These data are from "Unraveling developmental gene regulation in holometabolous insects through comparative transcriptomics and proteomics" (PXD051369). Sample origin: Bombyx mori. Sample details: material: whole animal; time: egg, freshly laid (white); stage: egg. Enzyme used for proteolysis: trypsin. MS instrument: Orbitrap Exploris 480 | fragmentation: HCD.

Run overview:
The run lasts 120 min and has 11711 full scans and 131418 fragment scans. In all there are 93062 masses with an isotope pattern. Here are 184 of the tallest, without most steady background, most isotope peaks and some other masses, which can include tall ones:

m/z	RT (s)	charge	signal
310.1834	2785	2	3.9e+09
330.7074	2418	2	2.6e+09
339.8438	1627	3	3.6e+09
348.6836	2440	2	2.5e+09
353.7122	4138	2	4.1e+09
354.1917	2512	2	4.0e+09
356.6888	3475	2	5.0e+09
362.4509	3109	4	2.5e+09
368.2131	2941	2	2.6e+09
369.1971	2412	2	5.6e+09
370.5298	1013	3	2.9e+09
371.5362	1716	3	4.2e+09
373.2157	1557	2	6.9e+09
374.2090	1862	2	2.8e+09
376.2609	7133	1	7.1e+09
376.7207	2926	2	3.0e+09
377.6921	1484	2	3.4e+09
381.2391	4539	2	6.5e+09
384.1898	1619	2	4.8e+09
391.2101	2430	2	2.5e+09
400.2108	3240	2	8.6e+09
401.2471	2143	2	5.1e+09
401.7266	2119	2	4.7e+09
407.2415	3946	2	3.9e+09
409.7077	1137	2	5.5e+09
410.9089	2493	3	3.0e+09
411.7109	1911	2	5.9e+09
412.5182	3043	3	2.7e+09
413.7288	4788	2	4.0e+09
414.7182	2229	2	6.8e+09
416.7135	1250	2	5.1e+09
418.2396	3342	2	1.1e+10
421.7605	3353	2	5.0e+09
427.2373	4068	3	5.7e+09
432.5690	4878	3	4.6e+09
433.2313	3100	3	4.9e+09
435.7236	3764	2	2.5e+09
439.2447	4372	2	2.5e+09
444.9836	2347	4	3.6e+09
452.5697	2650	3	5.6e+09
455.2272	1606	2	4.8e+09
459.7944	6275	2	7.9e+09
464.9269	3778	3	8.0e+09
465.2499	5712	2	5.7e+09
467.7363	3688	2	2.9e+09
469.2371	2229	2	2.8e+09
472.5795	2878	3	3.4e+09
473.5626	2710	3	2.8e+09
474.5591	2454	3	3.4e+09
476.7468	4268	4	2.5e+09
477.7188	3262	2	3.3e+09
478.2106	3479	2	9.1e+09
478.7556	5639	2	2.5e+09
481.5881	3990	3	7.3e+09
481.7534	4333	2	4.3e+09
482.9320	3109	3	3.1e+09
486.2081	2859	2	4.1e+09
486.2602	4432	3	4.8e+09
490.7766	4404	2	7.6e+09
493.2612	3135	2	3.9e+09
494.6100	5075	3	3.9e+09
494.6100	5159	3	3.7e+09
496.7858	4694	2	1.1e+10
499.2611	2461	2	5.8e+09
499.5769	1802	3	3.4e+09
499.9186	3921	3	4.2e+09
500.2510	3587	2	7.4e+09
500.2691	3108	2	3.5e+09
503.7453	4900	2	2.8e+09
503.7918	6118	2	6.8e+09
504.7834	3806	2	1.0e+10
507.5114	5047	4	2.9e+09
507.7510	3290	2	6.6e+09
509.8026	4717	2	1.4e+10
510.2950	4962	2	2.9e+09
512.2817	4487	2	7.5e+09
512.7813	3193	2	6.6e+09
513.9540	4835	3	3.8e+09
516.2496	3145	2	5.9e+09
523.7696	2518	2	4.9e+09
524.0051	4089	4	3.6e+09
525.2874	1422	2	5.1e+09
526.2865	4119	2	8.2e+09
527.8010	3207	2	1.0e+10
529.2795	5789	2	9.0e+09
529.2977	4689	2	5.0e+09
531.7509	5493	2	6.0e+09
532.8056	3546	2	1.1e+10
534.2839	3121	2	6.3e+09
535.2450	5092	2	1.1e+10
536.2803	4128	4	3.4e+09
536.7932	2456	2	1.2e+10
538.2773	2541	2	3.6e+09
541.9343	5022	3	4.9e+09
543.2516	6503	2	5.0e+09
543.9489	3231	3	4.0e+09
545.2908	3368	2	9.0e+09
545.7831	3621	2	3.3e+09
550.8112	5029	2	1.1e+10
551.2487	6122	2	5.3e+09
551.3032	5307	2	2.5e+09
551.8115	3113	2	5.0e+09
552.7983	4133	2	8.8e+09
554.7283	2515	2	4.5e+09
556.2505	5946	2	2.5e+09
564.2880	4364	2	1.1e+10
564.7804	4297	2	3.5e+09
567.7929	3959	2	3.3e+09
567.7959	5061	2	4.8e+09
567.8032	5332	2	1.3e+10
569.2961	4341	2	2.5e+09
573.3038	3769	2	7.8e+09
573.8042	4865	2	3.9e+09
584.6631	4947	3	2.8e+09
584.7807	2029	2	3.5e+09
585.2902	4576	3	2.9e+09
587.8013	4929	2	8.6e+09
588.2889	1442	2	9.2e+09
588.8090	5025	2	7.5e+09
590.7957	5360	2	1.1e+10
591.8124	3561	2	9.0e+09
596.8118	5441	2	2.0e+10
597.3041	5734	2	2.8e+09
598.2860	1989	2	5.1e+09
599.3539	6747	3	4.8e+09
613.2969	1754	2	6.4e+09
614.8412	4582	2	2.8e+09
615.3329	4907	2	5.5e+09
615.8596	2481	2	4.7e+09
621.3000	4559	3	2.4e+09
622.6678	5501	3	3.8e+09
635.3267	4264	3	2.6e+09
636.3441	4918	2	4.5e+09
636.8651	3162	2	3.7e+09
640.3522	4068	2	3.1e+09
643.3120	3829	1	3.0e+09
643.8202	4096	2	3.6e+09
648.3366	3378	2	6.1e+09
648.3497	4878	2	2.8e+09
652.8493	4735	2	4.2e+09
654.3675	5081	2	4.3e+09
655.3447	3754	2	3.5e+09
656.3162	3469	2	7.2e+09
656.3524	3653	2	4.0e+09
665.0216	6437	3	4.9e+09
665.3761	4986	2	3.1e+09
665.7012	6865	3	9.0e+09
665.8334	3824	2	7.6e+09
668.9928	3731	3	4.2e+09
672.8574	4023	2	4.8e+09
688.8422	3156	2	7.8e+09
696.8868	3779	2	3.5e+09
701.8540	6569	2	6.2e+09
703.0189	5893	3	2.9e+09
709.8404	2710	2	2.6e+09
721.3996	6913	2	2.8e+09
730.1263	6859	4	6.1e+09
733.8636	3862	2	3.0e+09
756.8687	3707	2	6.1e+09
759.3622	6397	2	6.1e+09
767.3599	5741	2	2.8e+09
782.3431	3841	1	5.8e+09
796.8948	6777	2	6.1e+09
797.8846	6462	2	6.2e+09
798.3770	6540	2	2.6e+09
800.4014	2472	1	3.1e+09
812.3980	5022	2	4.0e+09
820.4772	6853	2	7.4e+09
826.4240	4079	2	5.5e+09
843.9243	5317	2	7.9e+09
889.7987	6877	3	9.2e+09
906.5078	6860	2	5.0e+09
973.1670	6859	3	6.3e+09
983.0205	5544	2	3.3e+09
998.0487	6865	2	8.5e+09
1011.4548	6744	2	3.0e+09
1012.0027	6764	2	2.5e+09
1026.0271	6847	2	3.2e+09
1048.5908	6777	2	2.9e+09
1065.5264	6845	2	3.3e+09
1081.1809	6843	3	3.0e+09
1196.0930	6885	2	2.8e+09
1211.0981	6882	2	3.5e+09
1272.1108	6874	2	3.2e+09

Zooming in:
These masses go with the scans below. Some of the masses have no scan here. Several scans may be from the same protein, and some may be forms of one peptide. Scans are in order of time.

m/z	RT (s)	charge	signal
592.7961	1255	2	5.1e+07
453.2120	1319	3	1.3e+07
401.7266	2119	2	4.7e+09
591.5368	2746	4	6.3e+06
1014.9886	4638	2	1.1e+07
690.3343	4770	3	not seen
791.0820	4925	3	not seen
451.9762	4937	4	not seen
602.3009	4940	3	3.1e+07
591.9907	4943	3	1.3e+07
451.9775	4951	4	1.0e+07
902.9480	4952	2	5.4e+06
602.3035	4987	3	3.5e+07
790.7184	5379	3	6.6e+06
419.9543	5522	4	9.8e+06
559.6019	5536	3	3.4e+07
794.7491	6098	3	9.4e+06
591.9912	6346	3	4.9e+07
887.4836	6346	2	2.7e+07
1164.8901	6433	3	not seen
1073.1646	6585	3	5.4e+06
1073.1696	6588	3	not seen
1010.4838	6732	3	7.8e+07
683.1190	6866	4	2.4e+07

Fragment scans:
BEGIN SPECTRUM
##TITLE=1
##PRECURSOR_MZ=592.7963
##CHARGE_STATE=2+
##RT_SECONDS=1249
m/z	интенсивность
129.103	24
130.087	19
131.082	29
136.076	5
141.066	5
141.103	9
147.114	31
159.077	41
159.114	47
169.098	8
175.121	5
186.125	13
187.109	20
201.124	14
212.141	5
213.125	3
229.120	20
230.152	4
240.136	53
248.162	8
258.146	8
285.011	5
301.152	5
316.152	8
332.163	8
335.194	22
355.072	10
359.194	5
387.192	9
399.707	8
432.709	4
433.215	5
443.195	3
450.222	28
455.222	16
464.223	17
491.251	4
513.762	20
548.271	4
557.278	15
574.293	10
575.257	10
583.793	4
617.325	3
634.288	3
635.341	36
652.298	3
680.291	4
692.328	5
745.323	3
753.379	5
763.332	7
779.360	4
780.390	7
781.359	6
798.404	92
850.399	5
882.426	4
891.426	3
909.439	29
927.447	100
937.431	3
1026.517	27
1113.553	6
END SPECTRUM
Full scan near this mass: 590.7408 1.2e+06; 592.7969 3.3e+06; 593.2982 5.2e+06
Fragment ions: 147.114: y1, 248.162: y2, 335.194: y3, 450.222: y4, 635.341: y5, 798.404: y6, 399.707: y6^2, 927.447: y7, 464.223: y7^2, 1026.517: y8, 513.762: y8^2, 1113.553: y9, 557.278: y9^2, 159.077: b2, 258.146: b3, 387.192: b4, 850.399: b7, 937.431: b8, 129.103: y1-H2O, 130.087: y1-NH3, 617.325: y5-H2O, 780.390: y6-H2O, 909.439: y7-H2O, 455.222: y7-H2O^2, 548.271: y9-H2O^2, 141.066: b2-H2O, 240.136: b3-H2O, 131.082: a2, 230.152: a3, 359.194: a4, 583.793: parent-H2O^2, 159.114: int(SV-CO), 169.098: int(SV-H2O), 187.109: int(SV), 201.124: int(VE-CO), 229.120: int(VE), 301.152: int(K[Carbamidomethyl]D), 316.152: int(SVE), 136.076: Imm-Y
Leading candidate: ASVEYK[Carbamidomethyl]DSTK
Assignment confidence: 75%
Protein: a variant or close relative of Vitellogenin (VG, Q27309), if the peptide is right

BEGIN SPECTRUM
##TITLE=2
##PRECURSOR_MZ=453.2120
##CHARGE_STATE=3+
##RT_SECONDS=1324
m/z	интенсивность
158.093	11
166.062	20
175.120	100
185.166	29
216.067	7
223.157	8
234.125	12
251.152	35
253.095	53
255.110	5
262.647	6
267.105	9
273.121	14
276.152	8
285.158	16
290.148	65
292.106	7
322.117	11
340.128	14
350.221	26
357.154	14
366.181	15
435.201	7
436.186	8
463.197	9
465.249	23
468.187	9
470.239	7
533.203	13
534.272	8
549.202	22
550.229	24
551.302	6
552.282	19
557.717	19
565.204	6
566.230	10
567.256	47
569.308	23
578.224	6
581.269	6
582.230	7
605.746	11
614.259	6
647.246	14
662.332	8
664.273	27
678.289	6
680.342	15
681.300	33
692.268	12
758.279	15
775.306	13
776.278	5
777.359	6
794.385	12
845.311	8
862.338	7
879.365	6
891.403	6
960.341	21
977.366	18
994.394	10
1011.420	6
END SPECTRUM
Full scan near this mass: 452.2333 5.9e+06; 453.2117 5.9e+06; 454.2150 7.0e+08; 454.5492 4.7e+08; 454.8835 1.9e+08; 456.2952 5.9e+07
Fragment ions: 175.120: y1, 290.148: y2, 567.256: y4, 664.273: y5, 879.365: y7, 994.394: y8, 566.230: y9^2, 158.093: y1-NH3, 273.121: y2-NH3, 435.201: y3-H2O, 436.186: y3-NH3, 550.229: y4-NH3, 647.246: y5-NH3, 775.306: y6-NH3, 862.338: y7-NH3, 977.366: y8-NH3, 557.717: y9-NH3^2, 614.259: y10-NH3^2, 322.117: int(HDS-H2O), 340.128: int(HDS), 366.181: int(IHD), 468.187: int(HDSQ)
Leading candidate: IIHDSQN[Ammonia-loss]NYDR
Assignment confidence: 30%
Alternative assignments: IIHDSQNN[Ammonia-loss]YDR (confidence 25%); IIHDSQ[Ammonia-loss]NNYDR (confidence 15%)
Positional isomers that this scan does not fully resolve.
Protein: a variant or close relative of Vitellogenin (VG, Q27309), if the peptide is right

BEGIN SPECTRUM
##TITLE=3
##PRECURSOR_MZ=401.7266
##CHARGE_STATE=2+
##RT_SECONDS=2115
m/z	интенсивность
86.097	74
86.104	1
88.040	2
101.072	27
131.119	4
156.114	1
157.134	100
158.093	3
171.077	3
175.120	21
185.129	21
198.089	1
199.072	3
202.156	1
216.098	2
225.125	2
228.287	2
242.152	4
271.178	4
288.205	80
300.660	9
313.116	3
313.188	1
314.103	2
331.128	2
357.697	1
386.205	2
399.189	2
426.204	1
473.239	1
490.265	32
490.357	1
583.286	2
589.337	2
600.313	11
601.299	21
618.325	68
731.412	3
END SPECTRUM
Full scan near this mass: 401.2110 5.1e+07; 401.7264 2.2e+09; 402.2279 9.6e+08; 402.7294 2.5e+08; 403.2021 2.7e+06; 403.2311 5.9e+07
Fragment ions: 175.120: y1, 288.205: y2, 490.265: y4, 618.325: y5, 731.412: y6, 185.129: b2, 313.188: b3, 158.093: y1-NH3, 271.178: y2-NH3, 386.205: y3-NH3, 473.239: y4-NH3, 600.313: y5-H2O, 601.299: y5-NH3, 300.660: y5-H2O^2, 357.697: y6-NH3^2, 157.134: a2, 198.089: int(QS-H2O), 216.098: int(QS), 242.152: int(LQ), 313.116: int(QSD-H2O), 331.128: int(QSD), 86.097: Imm-L/I, 88.040: Imm-D, 101.072: Imm-Q
Leading candidate: ALQSDLR
Assignment confidence: 80%
Protein: a variant or close relative of Vitellogenin (VG, Q27309), if the peptide is right

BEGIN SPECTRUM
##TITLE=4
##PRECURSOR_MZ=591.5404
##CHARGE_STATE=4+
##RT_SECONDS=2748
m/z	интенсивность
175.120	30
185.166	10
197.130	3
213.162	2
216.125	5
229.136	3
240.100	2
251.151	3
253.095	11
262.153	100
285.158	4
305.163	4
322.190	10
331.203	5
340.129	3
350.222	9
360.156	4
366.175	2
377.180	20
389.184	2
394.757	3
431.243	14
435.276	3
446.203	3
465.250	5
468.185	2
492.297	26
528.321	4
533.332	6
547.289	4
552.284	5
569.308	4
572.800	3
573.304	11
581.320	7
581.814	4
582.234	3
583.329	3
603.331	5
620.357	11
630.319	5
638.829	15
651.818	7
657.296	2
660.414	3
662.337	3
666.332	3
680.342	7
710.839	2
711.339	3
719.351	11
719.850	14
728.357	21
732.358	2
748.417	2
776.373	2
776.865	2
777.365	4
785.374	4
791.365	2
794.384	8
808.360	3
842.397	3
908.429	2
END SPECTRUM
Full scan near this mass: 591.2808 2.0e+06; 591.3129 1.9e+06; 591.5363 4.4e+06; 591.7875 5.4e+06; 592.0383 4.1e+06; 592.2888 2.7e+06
Fragment ions: 175.120: y1, 322.190: y2, 435.276: y3, 492.297: y4, 620.357: y5, 748.417: y6, 581.320: y9^2, 638.829: y10^2, 305.163: y2-NH3, 603.331: y5-NH3, 572.800: y9-NH3^2, 630.319: y10-NH3^2, 340.129: int(HDS), 468.185: int(HDSQ), 573.304: y9-NH3^2 M+1
Leading candidate: IIHDSQN[Deamidated]NYDREQQQGLFR selected as M+1
Assignment confidence: 40%
Alternative assignments: IIHDSQNN[Deamidated]YDREQQQGLFR selected as M+1 (confidence 30%); IIHDSQNNYDREQQQGLFR selected as M+2 (confidence 10%); IIHDSQ[Deamidated]NNYDREQQQGLFR selected as M+1 (confidence 10%)
Deamidation and a 13C precursor both add about 1 Da.
Protein: a variant or close relative of Vitellogenin (VG, Q27309)

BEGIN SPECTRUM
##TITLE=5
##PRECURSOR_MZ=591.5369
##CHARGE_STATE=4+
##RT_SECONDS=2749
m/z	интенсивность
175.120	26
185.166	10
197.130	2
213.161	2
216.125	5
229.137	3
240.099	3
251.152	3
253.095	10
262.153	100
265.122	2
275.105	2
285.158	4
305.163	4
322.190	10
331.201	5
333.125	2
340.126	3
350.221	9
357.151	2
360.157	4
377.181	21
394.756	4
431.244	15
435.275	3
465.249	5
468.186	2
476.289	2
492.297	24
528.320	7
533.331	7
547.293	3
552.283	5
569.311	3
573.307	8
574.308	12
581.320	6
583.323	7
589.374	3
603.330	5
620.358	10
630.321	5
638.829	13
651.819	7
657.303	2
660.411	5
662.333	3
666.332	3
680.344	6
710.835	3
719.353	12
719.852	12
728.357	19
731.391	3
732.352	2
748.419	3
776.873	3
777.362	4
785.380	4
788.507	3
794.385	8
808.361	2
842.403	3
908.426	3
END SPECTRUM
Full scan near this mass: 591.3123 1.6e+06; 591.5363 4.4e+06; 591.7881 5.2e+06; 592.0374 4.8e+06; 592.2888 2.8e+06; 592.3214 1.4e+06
Fragment ions: 175.120: y1, 322.190: y2, 435.275: y3, 492.297: y4, 620.358: y5, 748.419: y6, 581.320: y9^2, 638.829: y10^2, 305.163: y2-NH3, 603.330: y5-NH3, 731.391: y6-NH3, 630.321: y10-NH3^2, 340.126: int(HDS), 468.186: int(HDSQ)
Leading candidate: IIHDSQN[Deamidated]NYDREQQQGLFR selected as M+1
Assignment confidence: 45%
Alternative assignments: IIHDSQNN[Deamidated]YDREQQQGLFR selected as M+1 (confidence 30%); IIHDSQ[Deamidated]NNYDREQQQGLFR selected as M+1 (confidence 10%)
Protein: a variant or close relative of Vitellogenin (VG, Q27309)

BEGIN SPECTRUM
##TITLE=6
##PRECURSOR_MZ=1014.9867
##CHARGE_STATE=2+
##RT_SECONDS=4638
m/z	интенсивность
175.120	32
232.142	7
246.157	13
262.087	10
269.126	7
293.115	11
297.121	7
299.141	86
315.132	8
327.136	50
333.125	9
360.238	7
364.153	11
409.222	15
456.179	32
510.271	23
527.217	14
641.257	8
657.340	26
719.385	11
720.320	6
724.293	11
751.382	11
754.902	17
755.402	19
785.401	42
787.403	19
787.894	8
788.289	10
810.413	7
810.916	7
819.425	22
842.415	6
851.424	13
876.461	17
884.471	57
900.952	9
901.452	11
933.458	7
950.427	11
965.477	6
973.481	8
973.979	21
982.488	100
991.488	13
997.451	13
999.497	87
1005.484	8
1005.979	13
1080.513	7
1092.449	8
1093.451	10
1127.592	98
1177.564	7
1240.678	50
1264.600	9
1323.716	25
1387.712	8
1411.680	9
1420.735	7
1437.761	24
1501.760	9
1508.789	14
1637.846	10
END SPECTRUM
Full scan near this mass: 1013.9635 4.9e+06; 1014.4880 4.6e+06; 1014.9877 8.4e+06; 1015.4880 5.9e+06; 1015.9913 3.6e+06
Fragment ions: 175.120: y1, 246.157: y2, 409.222: y3, 510.271: y4, 657.340: y5, 785.401: y6, 884.471: y7, 999.497: y8, 1127.592: y9, 1240.678: y10, 1387.712: y11, 1501.760: y12, 751.382: y12^2, 851.424: y14^2, 327.136: b2, 456.179: b3, 527.217: b4, 641.257: b5, 1323.716: y11-CH4SO, 1437.761: y12-CH4SO, 719.385: y12-CH4SO^2, 1508.789: y13-CH4SO, 1637.846: y14-CH4SO, 819.425: y14-CH4SO^2, 842.415: y14-H2O^2, 965.477: b8-CH4SO, 1080.513: b9-CH4SO, 299.141: a2, 982.488: parent-CH4SO^2, 1005.484: parent-H2O^2, 1005.979: parent-NH3^2, 262.087: int(NM[Oxidation]), 293.115: int(YE), 297.121: int(EAN-H2O), 315.132: int(EAN), 333.125: int(ANM[Oxidation]), 364.153: int(YEA)
Leading candidate: YYEANM[Oxidation]IKDVQFTYAR selected as M+1
Assignment confidence: 99%
Protein: a variant or close relative of Vitellogenin (VG, Q27309)

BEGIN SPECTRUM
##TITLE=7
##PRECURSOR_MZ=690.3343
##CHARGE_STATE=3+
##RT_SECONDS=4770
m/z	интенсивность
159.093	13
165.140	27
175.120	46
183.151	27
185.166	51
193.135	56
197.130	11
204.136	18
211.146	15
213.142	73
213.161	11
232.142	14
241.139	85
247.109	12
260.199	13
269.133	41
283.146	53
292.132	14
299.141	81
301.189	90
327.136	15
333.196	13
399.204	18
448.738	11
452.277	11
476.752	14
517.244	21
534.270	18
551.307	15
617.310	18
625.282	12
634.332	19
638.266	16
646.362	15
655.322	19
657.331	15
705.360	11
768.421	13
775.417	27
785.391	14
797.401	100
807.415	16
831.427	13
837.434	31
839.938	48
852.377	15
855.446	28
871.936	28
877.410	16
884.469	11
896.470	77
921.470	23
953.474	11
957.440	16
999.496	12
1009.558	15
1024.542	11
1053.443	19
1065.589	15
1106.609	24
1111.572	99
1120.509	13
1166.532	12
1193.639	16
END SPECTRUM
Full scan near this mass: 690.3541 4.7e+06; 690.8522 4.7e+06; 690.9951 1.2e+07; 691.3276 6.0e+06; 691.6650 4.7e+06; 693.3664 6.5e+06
Fragment ions: 175.120: y1, 884.469: y7, 999.496: y8, 807.415: y13^2, 871.936: y14^2, 953.474: y15^2, 327.136: b2, 299.141: a2
Leading candidate: YYEANMIK[Carbamidomethyl]DVQFTYAR
Assignment confidence: 35%
Alternative assignments: YYEANM[Carbamidomethyl]IKDVQFTYAR (confidence 5%)
Positional isomers that this scan does not fully resolve.
Protein: a variant or close relative of Vitellogenin (VG, Q27309), if the peptide is right

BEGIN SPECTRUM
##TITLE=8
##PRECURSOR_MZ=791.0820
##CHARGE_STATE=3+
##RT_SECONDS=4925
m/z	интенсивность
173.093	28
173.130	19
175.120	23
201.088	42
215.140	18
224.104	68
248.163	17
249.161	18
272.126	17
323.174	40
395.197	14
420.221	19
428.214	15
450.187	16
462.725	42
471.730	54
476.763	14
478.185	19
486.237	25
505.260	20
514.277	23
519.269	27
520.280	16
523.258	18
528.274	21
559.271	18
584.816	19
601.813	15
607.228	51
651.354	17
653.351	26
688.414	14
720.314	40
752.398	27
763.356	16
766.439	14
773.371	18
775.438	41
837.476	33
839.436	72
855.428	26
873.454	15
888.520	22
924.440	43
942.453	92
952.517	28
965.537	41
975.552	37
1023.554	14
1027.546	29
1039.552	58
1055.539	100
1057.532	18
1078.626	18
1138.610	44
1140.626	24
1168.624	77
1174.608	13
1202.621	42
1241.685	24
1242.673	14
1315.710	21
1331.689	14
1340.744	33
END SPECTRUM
Fragment ions: 248.163: y2, 395.197: y3, 523.258: y4, 651.354: y5, 752.398: y6, 839.436: y7, 420.221: y7^2, 952.517: y8, 476.763: y8^2, 1039.552: y9, 520.280: y9^2, 1202.621: y10, 601.813: y10^2, 1315.710: y11, 201.088: b2, 272.126: b3, 559.271: b5, 855.428: b8, 428.214: b8^2, 942.453: b9, 471.730: b9^2, 1055.539: b10, 528.274: b10^2, 1168.624: b11, 584.816: b11^2, 1331.689: b12, 775.438: y7-CH4SO, 888.520: y8-CH4SO, 975.552: y9-CH4SO, 924.440: b9-H2O, 462.725: b9-H2O^2, 519.269: b10-H2O^2, 173.093: a2, 1027.546: a10, 1140.626: a11
Leading candidate: AEAMRPAQSILYSLSTKQM[Oxidation]TK selected as M+1
Assignment confidence: 99%
Protein: a variant or close relative of Vitellogenin (VG, Q27309)

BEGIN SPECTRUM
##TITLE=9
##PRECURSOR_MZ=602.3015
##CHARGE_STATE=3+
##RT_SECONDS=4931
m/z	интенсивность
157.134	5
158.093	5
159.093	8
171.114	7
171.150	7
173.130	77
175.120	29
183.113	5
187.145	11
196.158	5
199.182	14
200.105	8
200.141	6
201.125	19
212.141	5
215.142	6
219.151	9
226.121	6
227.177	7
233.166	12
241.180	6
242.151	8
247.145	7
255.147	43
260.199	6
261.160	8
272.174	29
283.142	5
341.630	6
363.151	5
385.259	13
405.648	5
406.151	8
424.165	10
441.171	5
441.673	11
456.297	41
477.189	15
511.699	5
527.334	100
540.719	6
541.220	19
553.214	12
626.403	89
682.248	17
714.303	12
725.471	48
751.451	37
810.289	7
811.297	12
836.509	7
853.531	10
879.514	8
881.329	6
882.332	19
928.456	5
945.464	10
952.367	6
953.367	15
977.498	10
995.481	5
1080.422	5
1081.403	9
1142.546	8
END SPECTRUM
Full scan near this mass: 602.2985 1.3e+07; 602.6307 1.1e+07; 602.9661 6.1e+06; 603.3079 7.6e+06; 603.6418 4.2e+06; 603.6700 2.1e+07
Fragment ions: 175.120: y1, 272.174: y2, 385.259: y3, 456.297: y4, 527.334: y5, 626.403: y6, 725.471: y7, 853.531: y8, 810.289: b6, 405.648: b6^2, 881.329: b7, 441.171: b7^2, 952.367: b8, 1080.422: b9, 540.719: b9^2, 158.093: y1-NH3, 255.147: y2-NH3, 836.509: y8-NH3, 171.114: int(VA), 200.105: int(AQ), 242.151: int(IQ)
Leading candidate: KIQEEEAAQVVAALPR with an iron(III) ion in place of three protons (+52.911 Da) (unlocalised)
Assignment confidence: 90%
Protein: a variant or close relative of Vitellogenin (VG, Q27309)

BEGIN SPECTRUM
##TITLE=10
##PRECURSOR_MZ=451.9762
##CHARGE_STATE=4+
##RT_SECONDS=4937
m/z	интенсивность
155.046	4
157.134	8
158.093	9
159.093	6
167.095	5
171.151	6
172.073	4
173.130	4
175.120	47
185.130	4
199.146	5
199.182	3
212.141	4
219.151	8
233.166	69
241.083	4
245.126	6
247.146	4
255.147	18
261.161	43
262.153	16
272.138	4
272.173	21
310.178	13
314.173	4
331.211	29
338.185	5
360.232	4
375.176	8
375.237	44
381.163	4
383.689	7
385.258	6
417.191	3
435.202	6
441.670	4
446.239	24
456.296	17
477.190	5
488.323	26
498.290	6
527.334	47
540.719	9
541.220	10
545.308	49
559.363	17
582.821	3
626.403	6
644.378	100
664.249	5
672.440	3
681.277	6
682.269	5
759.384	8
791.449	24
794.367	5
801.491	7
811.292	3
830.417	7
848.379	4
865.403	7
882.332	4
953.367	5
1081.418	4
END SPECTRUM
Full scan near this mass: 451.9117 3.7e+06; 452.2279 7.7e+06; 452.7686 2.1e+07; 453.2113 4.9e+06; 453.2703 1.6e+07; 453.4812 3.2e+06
Fragment ions: 175.120: y1, 272.173: y2, 385.258: y3, 456.296: y4, 527.334: y5, 626.403: y6, 540.719: b9^2, 158.093: y1-NH3, 255.147: y2-NH3, 541.220: b9^2 M+1
Leading candidate: KIQEEEAAQVVAALPR, carrying an iron(III) ion in place of three protons (+52.911 Da) at an undetermined site
Assignment confidence: 40%
Protein: a variant or close relative of Vitellogenin (VG, Q27309), if the peptide is right

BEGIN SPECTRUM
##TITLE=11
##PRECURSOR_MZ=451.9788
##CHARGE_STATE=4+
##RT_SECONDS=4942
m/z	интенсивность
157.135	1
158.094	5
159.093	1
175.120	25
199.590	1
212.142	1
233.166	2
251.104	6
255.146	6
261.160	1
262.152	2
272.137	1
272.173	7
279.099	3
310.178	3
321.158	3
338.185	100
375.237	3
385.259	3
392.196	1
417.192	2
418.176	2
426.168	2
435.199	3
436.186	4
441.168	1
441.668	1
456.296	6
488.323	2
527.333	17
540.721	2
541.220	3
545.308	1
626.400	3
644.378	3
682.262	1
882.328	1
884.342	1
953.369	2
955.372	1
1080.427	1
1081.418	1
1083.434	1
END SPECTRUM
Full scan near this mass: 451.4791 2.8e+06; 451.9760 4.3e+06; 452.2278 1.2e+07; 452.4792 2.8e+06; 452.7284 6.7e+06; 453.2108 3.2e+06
The same neutral mass as scan 9, in a different charge state and at about the same time. A modification may sit on another residue here, which would move the fragments between the two sites. Shared peaks include scan 9's b9, b9^2, y1, y2, y3, y4, y5 and y6.
Fragment ions: 175.120: y1, 272.173: y2, 385.259: y3, 456.296: y4, 527.333: y5, 626.400: y6, 441.168: b7^2, 1080.427: b9, 540.721: b9^2, 158.094: y1-NH3, 255.146: y2-NH3
Leading candidate: KIQEEEAAQVVAALPR with an iron(III) ion in place of three protons (+52.911 Da) (unlocalised)
Assignment confidence: 90%
Protein: a variant or close relative of Vitellogenin (VG, Q27309)

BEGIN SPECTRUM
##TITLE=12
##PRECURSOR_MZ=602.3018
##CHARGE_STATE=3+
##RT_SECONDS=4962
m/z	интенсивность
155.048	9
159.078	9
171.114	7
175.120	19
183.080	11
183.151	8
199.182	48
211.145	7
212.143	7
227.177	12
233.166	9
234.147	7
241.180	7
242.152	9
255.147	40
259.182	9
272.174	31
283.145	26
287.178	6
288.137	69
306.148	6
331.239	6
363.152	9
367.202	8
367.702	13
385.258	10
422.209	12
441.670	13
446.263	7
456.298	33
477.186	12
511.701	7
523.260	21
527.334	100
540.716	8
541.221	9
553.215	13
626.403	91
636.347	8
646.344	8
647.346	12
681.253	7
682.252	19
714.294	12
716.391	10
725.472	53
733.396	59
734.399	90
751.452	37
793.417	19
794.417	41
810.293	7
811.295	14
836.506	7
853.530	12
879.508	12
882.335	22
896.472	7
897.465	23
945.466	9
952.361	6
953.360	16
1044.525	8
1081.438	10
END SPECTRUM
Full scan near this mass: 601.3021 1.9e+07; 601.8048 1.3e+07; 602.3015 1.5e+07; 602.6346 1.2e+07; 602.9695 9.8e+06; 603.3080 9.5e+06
Same precursor as scan 9. Recurring here: that scan's y1, y2, y3, y4, y5, y6, y7 and y8.
Fragment ions: 175.120: y1, 272.174: y2, 385.258: y3, 456.298: y4, 527.334: y5, 626.403: y6, 725.472: y7, 853.530: y8, 810.293: b6, 952.361: b8, 540.716: b9^2, 255.147: y2-NH3, 836.506: y8-NH3, 242.152: int(VAA), 541.221: b9^2 M+1
Leading candidate: KIQEEEAAQVVAALPR + an iron(III) ion in place of three protons (+52.911 Da) (site open)
Assignment confidence: 90%
Protein: a variant or close relative of Vitellogenin (VG, Q27309)

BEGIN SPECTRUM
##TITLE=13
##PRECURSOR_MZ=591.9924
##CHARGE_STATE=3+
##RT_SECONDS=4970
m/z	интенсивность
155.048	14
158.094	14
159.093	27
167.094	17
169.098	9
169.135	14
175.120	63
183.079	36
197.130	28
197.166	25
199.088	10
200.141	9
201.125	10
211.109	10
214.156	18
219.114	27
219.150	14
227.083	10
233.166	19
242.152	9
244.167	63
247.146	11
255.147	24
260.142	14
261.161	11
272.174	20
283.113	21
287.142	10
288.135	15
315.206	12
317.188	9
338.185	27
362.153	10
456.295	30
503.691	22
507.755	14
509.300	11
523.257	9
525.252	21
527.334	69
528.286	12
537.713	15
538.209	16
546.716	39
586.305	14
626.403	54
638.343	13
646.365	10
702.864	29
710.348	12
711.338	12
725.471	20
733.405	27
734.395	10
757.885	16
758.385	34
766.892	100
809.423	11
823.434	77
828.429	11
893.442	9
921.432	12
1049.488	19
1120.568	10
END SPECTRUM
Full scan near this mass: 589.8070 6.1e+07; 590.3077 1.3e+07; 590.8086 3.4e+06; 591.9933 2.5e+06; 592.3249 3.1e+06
Compared with scan 9, the neutral mass is about 30.93 Da lighter. Recurring here: scan 9's y1, y2, y4, y5, y6 and y7. Moved by the same mass, divided by the ion's charge: scan 9's b8 to 921.432, b9 to 1049.488, b9^2 to 525.252.
Fragment ions: 175.120: y1, 272.174: y2, 456.295: y4, 527.334: y5, 626.403: y6, 725.471: y7, 638.343: y12^2, 702.864: y13^2, 766.892: y14^2, 823.434: y15^2, 921.432: b8, 1049.488: b9, 525.252: b9^2, 158.094: y1-NH3, 255.147: y2-NH3, 757.885: y14-H2O^2, 758.385: y14-NH3^2, 893.442: a8, 214.156: int(IQ-CO), 242.152: int(IQ)
Leading candidate: KIQEEEAAQVVAALPR with a sodium ion in place of a proton (+21.982 Da) (unlocalised)
Assignment confidence: 90%
Protein: a variant or close relative of Vitellogenin (VG, Q27309)

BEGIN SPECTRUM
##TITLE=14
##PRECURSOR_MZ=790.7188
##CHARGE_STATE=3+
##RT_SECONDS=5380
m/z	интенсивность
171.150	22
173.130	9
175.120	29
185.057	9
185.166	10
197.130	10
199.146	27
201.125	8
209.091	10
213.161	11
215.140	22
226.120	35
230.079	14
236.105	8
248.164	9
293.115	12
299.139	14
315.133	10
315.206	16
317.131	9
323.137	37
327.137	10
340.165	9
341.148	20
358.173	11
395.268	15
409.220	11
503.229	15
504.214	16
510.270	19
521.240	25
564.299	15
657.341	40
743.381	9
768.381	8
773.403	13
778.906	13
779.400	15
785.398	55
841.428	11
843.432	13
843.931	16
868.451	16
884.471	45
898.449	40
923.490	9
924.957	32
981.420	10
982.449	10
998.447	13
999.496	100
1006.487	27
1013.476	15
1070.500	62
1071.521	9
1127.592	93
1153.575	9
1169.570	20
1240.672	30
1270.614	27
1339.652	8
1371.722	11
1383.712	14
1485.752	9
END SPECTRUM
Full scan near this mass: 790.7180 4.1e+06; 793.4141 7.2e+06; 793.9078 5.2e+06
Fragment ions: 175.120: y1, 409.220: y3, 510.270: y4, 657.341: y5, 785.398: y6, 884.471: y7, 999.496: y8, 1127.592: y9, 564.299: y9^2, 1240.672: y10, 1371.722: y11, 1485.752: y12, 743.381: y12^2, 778.906: y13^2, 843.432: y14^2, 924.957: y15^2, 1006.487: y16^2, 230.079: b2, 358.173: b3, 521.240: b4, 768.381: y6-NH3, 340.165: b3-H2O, 341.148: b3-NH3, 503.229: b4-H2O, 504.214: b4-NH3, 293.115: int(YE), 299.139: int(YY-CO), 315.133: int(EAN), 317.131: int(ANM), 327.137: int(YY), 843.931: y14^2 M+1
Leading candidate: DNKYYEANMIKDVQFTYAR selected as M+1
Assignment confidence: 99%
Protein: a variant or close relative of Vitellogenin (VG, Q27309)

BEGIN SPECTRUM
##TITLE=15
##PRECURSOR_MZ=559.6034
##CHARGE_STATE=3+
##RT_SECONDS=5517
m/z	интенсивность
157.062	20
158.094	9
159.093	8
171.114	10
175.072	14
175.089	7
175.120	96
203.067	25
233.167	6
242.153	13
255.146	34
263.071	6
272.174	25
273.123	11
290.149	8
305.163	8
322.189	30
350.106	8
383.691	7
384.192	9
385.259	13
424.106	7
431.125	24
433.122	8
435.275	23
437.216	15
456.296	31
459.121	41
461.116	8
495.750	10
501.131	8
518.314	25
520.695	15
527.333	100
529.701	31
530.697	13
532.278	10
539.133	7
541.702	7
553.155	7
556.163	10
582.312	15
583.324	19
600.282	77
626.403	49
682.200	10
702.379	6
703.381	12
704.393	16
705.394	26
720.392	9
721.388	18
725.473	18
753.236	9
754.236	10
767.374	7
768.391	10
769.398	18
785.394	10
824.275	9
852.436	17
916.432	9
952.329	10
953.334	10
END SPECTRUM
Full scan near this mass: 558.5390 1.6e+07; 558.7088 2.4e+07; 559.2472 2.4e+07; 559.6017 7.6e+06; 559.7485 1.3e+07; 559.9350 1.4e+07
Compared with scan 9, the neutral mass is about 128.09 Da lighter. Shared peaks include that scan's y1, y2, y3, y4, y5, y6 and y7. Shifted by that mass: that scan's b6 to 682.200 (b5 here), b7 to 753.236 (b6 here), b8 to 824.275 (b7 here), b9 to 952.329 (b8 here).
Fragment ions: 175.120: y1, 272.174: y2, 385.259: y3, 456.296: y4, 527.333: y5, 626.403: y6, 725.473: y7, 242.153: b2, 424.106: b3, 553.155: b4, 682.200: b5, 753.236: b6, 824.275: b7, 952.329: b8, 158.094: y1-NH3, 255.146: y2-NH3, 953.334: b8 M+1
Leading candidate: IQEEEAAQVVAALPR, carrying an iron(III) ion in place of three protons (+52.911 Da) at an undetermined site
Assignment confidence: 90%
Protein: a variant or close relative of Vitellogenin (VG, Q27309)

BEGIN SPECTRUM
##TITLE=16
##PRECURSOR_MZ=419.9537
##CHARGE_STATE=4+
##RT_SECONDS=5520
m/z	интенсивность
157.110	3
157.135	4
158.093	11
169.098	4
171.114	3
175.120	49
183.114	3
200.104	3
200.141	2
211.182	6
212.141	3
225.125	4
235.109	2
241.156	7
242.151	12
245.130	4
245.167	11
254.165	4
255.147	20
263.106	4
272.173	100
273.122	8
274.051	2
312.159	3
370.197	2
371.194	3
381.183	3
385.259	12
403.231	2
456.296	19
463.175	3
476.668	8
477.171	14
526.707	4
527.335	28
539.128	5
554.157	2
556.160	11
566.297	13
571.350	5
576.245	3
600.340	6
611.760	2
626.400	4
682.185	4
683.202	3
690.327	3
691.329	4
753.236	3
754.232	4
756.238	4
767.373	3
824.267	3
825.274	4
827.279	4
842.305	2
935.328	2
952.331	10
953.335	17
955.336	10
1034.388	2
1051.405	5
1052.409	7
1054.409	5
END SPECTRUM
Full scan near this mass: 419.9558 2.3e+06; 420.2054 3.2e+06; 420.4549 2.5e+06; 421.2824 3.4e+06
The same neutral mass as scan 15, in a different charge state and at about the same time. A modification may sit on another residue here, which would move the fragments between the two sites. Shared peaks include that scan's b7, b8, y1, y2, y3, y4, y5 and y6.
Fragment ions: 175.120: y1, 272.173: y2, 385.259: y3, 456.296: y4, 527.335: y5, 626.400: y6, 242.151: b2, 371.194: b3, 682.185: b5, 753.236: b6, 824.267: b7, 952.331: b8, 1051.405: b9, 157.110: y1-H2O, 158.093: y1-NH3, 254.165: y2-H2O, 255.147: y2-NH3, 225.125: b2-NH3, 171.114: int(VA), 200.104: int(AQ)
Leading candidate: IQEEEAAQVVAALPR and an iron(III) ion in place of three protons (+52.911 Da), position not fixed by the fragments
Assignment confidence: 90%
Protein: a variant or close relative of Vitellogenin (VG, Q27309)

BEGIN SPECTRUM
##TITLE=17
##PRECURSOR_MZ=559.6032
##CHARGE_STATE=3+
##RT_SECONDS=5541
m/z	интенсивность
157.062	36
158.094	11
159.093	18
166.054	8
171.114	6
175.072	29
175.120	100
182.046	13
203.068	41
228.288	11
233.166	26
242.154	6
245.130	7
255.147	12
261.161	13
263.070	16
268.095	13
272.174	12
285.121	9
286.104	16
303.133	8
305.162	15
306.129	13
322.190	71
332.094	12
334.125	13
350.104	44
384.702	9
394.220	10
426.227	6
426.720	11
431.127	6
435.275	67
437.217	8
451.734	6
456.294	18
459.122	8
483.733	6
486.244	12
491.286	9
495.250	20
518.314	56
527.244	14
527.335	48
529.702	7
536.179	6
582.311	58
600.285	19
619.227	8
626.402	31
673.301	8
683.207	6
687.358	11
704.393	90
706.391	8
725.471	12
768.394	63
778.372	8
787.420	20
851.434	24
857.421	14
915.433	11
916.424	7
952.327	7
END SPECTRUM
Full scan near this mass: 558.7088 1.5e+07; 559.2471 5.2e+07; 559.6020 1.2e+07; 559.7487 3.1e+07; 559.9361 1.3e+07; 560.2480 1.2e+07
Same precursor as scan 15 and at about the same time. Shared peaks include scan 15's b2, b8, y1, y2, y4, y5, y6 and y7.
Fragment ions: 175.120: y1, 272.174: y2, 456.294: y4, 527.335: y5, 626.402: y6, 725.471: y7, 242.154: b2, 952.327: b8, 158.094: y1-NH3, 255.147: y2-NH3
Leading candidate: IQEEEAAQVVAALPR with an iron(III) ion in place of three protons (+52.911 Da) (unlocalised)
Assignment confidence: 90%
Protein: a variant or close relative of Vitellogenin (VG, Q27309)

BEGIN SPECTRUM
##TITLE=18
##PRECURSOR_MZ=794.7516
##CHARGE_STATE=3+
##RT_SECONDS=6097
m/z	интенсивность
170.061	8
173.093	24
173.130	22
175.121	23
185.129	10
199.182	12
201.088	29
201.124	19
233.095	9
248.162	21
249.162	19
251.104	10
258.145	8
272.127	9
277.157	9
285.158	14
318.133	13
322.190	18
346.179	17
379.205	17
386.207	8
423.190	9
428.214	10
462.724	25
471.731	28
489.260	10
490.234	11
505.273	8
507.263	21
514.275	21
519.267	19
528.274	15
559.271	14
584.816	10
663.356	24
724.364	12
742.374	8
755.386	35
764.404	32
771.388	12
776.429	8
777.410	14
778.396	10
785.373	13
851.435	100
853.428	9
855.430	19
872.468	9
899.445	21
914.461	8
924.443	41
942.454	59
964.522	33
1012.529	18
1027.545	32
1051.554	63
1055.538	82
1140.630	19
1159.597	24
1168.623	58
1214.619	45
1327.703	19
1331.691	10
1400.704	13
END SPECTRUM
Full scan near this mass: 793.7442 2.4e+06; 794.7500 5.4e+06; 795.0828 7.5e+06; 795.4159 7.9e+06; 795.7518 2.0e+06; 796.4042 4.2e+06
Fragment ions: 248.162: y2, 379.205: y3, 507.263: y4, 663.356: y5, 764.404: y6, 851.435: y7, 964.522: y8, 1051.554: y9, 1214.619: y10, 1327.703: y11, 201.088: b2, 272.127: b3, 559.271: b5, 428.214: b8^2, 942.454: b9, 471.731: b9^2, 1055.538: b10, 528.274: b10^2, 1168.623: b11, 584.816: b11^2, 1331.691: b12, 490.234: y4-NH3, 924.443: b9-H2O, 462.724: b9-H2O^2, 519.267: b10-H2O^2, 1400.704: b13-H2O, 173.093: a2, 914.461: a9, 1027.545: a10, 1140.630: a11, 173.130: int(SI-CO), 201.124: int(SI), 233.095: int(YS-H2O), 249.162: int(LY-CO), 251.104: int(YS), 258.145: int(TK[Formyl]), 277.157: int(LY), 285.158: int(K[Formyl]Q), 386.207: int(TK[Formyl]Q)
Leading candidate: AEAMRPAQSILYSLSTK[Formyl]QMTK
Assignment confidence: 90%
Protein: a variant or close relative of Vitellogenin (VG, Q27309)

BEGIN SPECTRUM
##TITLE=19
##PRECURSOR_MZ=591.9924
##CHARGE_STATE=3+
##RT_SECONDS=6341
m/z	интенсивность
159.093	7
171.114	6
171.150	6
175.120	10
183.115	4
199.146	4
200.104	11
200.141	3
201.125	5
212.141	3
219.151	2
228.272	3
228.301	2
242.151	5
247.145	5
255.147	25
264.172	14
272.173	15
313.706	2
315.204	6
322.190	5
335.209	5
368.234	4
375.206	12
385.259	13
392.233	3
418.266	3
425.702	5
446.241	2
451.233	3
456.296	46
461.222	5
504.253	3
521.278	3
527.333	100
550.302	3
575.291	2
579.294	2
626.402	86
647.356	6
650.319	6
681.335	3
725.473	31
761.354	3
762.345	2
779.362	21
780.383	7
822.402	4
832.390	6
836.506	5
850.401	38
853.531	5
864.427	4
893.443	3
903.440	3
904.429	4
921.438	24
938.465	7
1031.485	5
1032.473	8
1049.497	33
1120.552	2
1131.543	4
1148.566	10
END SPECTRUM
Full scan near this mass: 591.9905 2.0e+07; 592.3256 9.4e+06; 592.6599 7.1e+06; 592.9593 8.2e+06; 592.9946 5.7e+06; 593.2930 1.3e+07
The same precursor as scan 13, but 23 min later. A modification may sit on another residue here, which would move the fragments between the two sites. The peaks in common include scan 13's b8, b9, y1, y2, y4, y5, y6 and y7.
Fragment ions: 175.120: y1, 272.173: y2, 385.259: y3, 456.296: y4, 527.333: y5, 264.172: y5^2, 626.402: y6, 313.706: y6^2, 725.473: y7, 853.531: y8, 521.278: b4, 650.319: b5, 779.362: b6, 850.401: b7, 425.702: b7^2, 921.438: b8, 461.222: b8^2, 1049.497: b9, 1148.566: b10, 255.147: y2-NH3, 368.234: y3-NH3, 836.506: y8-NH3, 504.253: b4-NH3, 761.354: b6-H2O, 832.390: b7-H2O, 1031.485: b9-H2O, 1032.473: b9-NH3, 1131.543: b10-NH3, 822.402: a7, 893.443: a8, 171.114: int(VA), 171.150: int(VV-CO), 199.146: int(VV), 200.104: int(AQ), 242.151: int(IQ)
Leading candidate: KIQEEEAAQVVAALPR with a sodium ion in place of a proton (+21.982 Da) (unlocalised)
Assignment confidence: 90%
Protein: a variant or close relative of Vitellogenin (VG, Q27309)

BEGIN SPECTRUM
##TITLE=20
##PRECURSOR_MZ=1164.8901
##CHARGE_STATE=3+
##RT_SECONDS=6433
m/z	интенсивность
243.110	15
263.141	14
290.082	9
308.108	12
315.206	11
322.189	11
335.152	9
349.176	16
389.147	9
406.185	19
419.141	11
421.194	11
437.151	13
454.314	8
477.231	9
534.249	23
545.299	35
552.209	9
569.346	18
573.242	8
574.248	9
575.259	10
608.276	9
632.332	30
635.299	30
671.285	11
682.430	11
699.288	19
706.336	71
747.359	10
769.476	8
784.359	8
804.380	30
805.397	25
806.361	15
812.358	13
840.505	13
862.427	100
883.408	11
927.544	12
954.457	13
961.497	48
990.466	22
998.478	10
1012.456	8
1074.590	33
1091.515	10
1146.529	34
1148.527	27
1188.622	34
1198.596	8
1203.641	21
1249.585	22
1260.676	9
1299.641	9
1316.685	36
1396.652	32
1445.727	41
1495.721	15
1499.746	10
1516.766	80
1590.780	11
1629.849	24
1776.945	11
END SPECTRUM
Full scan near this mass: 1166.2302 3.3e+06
Fragment ions: 349.176: y3, 545.299: y5, 632.332: y6, 747.359: y7, 804.380: y8, 990.466: y9, 1091.515: y10, 1148.527: y11, 1249.585: y12, 1396.652: y13, 1495.721: y14, 454.314: b4, 569.346: b5, 682.430: b6, 769.476: b7, 840.505: b8, 927.544: b9, 1074.590: b10, 1203.641: b11, 1260.676: b12, 1590.780: b15, 998.478: b18^2
Leading candidate: VRVVDLSASFEGSQDQNYVFTGTWGDSPVDSK selected as M+2
Assignment confidence: 85%
Alternative assignments: VRVVDLSASFEGSQDQN[Deamidated]YVFTGTWGDSPVDSK selected as M+1 (confidence 10%)
Deamidation and a 13C precursor both add about 1 Da.
Protein: a variant or close relative of Vitellogenin (VG, Q27309)

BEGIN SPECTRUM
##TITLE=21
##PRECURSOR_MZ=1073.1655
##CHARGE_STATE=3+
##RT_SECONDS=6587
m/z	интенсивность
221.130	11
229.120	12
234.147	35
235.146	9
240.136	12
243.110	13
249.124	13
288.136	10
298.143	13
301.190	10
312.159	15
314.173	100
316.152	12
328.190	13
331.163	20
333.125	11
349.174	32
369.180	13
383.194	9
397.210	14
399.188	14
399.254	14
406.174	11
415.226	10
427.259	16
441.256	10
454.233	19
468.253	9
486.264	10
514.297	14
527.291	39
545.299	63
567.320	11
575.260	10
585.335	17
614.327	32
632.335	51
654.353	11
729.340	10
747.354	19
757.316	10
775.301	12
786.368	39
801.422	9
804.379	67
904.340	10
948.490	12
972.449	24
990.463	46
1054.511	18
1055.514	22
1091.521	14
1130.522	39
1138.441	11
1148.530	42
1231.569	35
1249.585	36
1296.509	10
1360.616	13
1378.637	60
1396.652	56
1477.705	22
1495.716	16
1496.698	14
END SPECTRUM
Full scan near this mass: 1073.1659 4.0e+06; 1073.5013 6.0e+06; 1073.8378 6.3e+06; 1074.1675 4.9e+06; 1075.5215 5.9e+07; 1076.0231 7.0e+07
Fragment ions: 234.147: y2, 349.174: y3, 545.299: y5, 632.335: y6, 747.354: y7, 804.379: y8, 990.463: y9, 1091.521: y10, 1148.530: y11, 1249.585: y12, 1396.652: y13, 1495.716: y14, 314.173: b3, 427.259: b4, 514.297: b5, 585.335: b6, 948.490: b9, 331.163: y3-H2O, 527.291: y5-H2O, 614.327: y6-H2O, 729.340: y7-H2O, 786.368: y8-H2O, 972.449: y9-H2O, 1130.522: y11-H2O, 1231.569: y12-H2O, 1378.637: y13-H2O, 1477.705: y14-H2O, 567.320: b6-H2O, 654.353: b7-H2O, 801.422: b8-H2O, 221.130: int(FT-CO), 229.120: int(DL), 243.110: int(QN), 249.124: int(FT), 288.136: int(TW), 298.143: int(DLS-H2O), 312.159: int(PVD), 316.152: int(DLS), 328.190: int(VDL), 399.188: int(DSPV), 406.174: int(QNY), 415.226: int(VDLS)
Leading candidate: VVDLSASFEGSQD[Dehydrated]QNYVFTGTWGDSPVDSK
Assignment confidence: 35%
Alternative assignments: VVDLSASFEGS[Dehydrated]QDQNYVFTGTWGDSPVDSK (confidence 20%); VVDLSASFEGSQDQNYVFT[Dehydrated]GTWGDSPVDSK (confidence 15%); VVDLSAS[Dehydrated]FEGSQDQNYVFTGTWGDSPVDSK (confidence 10%)
Positional isomers that this scan does not fully resolve.
Protein: a variant or close relative of Vitellogenin (VG, Q27309), if the peptide is right

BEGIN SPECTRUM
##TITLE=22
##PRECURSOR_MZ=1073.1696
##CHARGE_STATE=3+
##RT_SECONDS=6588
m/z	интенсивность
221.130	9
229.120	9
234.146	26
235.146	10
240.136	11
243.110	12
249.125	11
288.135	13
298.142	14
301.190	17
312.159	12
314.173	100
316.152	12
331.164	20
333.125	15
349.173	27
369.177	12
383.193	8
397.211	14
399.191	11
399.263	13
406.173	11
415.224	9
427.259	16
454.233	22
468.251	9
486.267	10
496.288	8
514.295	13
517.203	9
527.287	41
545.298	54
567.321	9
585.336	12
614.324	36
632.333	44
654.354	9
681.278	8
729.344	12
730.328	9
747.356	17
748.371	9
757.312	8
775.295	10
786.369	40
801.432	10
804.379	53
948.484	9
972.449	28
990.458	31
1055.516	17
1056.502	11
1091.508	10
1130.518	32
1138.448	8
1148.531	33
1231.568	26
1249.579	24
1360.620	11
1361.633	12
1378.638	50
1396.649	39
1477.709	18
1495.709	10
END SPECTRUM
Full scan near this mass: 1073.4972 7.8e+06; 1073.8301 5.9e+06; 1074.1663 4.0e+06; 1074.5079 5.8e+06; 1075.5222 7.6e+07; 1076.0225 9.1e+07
Fragment ions: none
Leading candidate: unidentified

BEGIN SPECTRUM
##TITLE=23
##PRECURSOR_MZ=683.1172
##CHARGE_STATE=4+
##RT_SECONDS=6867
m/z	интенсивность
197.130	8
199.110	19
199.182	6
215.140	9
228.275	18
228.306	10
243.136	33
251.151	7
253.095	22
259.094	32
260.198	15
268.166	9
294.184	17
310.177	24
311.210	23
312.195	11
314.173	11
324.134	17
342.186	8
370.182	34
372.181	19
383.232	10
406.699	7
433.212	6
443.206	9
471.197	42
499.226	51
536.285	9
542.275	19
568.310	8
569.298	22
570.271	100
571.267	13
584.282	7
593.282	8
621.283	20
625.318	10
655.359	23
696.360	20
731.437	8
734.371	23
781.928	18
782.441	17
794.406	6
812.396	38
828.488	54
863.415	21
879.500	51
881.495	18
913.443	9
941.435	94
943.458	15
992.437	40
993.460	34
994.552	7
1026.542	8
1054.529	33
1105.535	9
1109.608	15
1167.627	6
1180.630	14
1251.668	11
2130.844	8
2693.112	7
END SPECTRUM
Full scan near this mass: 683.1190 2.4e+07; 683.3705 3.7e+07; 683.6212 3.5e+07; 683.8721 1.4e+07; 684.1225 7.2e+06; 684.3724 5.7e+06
Fragment ions: 310.177: y2, 625.318: y5, 696.360: y6, 994.552: y8, 1180.630: y10, 1251.668: y11, 781.928: y14^2, 253.095: b2, 324.134: b3, 471.197: b4, 570.271: b5, 812.396: b7, 406.699: b7^2, 941.435: b8, 1054.529: b9, 1167.627: b10, 443.206: a4, 542.275: a5, 913.443: a8, 294.184: int(LPT-H2O), 312.195: int(LPT), 372.181: int(LEE), 383.232: int(PTLA), 433.212: int(DAFV), 569.298: int(PTLAAD)
Leading candidate: HDAFVLEEILPTLAADLK[Carbamidomethyl]ASVEYK
Assignment confidence: 70%
Protein: a variant or close relative of Vitellogenin (VG, Q27309), if the peptide is right

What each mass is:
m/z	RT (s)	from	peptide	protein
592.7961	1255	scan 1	ASVEYK[Carbamidomethyl]DSTK (uncertain)	a variant or close relative of VG, if the peptide is right
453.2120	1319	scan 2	IIHDSQN[Ammonia-loss]NYDR (only a guess)	a variant or close relative of VG, if the peptide is right
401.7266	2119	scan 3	ALQSDLR (uncertain)	a variant or close relative of VG, if the peptide is right
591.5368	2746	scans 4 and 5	IIHDSQN[Deamidated]NYDREQQQGLFR selected as M+1 (uncertain)	a variant or close relative of VG
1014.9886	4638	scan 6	YYEANM[Oxidation]IKDVQFTYAR selected as M+1	a variant or close relative of VG
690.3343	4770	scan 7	YYEANMIK[Carbamidomethyl]DVQFTYAR (only a guess)	a variant or close relative of VG, if the peptide is right
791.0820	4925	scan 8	AEAMRPAQSILYSLSTKQM[Oxidation]TK selected as M+1	a variant or close relative of VG
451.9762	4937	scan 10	KIQEEEAAQVVAALPR plus an iron(III) ion in place of three protons (+52.911 Da), site not determined (only a guess)	a variant or close relative of VG, if the peptide is right
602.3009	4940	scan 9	KIQEEEAAQVVAALPR + an iron(III) ion in place of three protons (+52.911 Da) (site open)	a variant or close relative of VG
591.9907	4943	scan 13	KIQEEEAAQVVAALPR, carrying a sodium ion in place of a proton (+21.982 Da) at an undetermined site	a variant or close relative of VG
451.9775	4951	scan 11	KIQEEEAAQVVAALPR with an iron(III) ion in place of three protons (+52.911 Da); the site is not settled	a variant or close relative of VG
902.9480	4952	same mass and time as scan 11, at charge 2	KIQEEEAAQVVAALPR with an iron(III) ion in place of three protons (+52.911 Da) (unlocalised)	a variant or close relative of VG
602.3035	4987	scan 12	KIQEEEAAQVVAALPR, carrying an iron(III) ion in place of three protons (+52.911 Da) at an undetermined site	a variant or close relative of VG
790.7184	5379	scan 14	DNKYYEANMIKDVQFTYAR selected as M+1	a variant or close relative of VG
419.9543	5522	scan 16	IQEEEAAQVVAALPR and an iron(III) ion in place of three protons (+52.911 Da), position not fixed by the fragments	a variant or close relative of VG
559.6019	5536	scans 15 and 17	IQEEEAAQVVAALPR with an iron(III) ion in place of three protons (+52.911 Da); the site is not settled	a variant or close relative of VG
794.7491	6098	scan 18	AEAMRPAQSILYSLSTK[Formyl]QMTK	a variant or close relative of VG
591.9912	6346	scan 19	KIQEEEAAQVVAALPR with a sodium ion in place of a proton (+21.982 Da); the site is not settled	a variant or close relative of VG
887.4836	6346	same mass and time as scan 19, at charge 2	KIQEEEAAQVVAALPR + a sodium ion in place of a proton (+21.982 Da) (site open)	a variant or close relative of VG
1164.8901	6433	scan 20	VRVVDLSASFEGSQDQNYVFTGTWGDSPVDSK selected as M+2	a variant or close relative of VG
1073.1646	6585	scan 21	VVDLSASFEGSQD[Dehydrated]QNYVFTGTWGDSPVDSK (only a guess)	a variant or close relative of VG, if the peptide is right
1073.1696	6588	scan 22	not assigned	-
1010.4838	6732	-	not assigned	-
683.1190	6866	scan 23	HDAFVLEEILPTLAADLK[Carbamidomethyl]ASVEYK (uncertain)	a variant or close relative of VG, if the peptide is right

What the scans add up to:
- Scans 4, 5, 6, 8, 9, 11, 12, 13, 14, 15, 16, 17, 18, 19 and 20: 7 peptides of Vitellogenin (VG, Q27309) or of its close relatives. Scans 1, 2, 3, 7, 10, 21 and 23 may belong here too.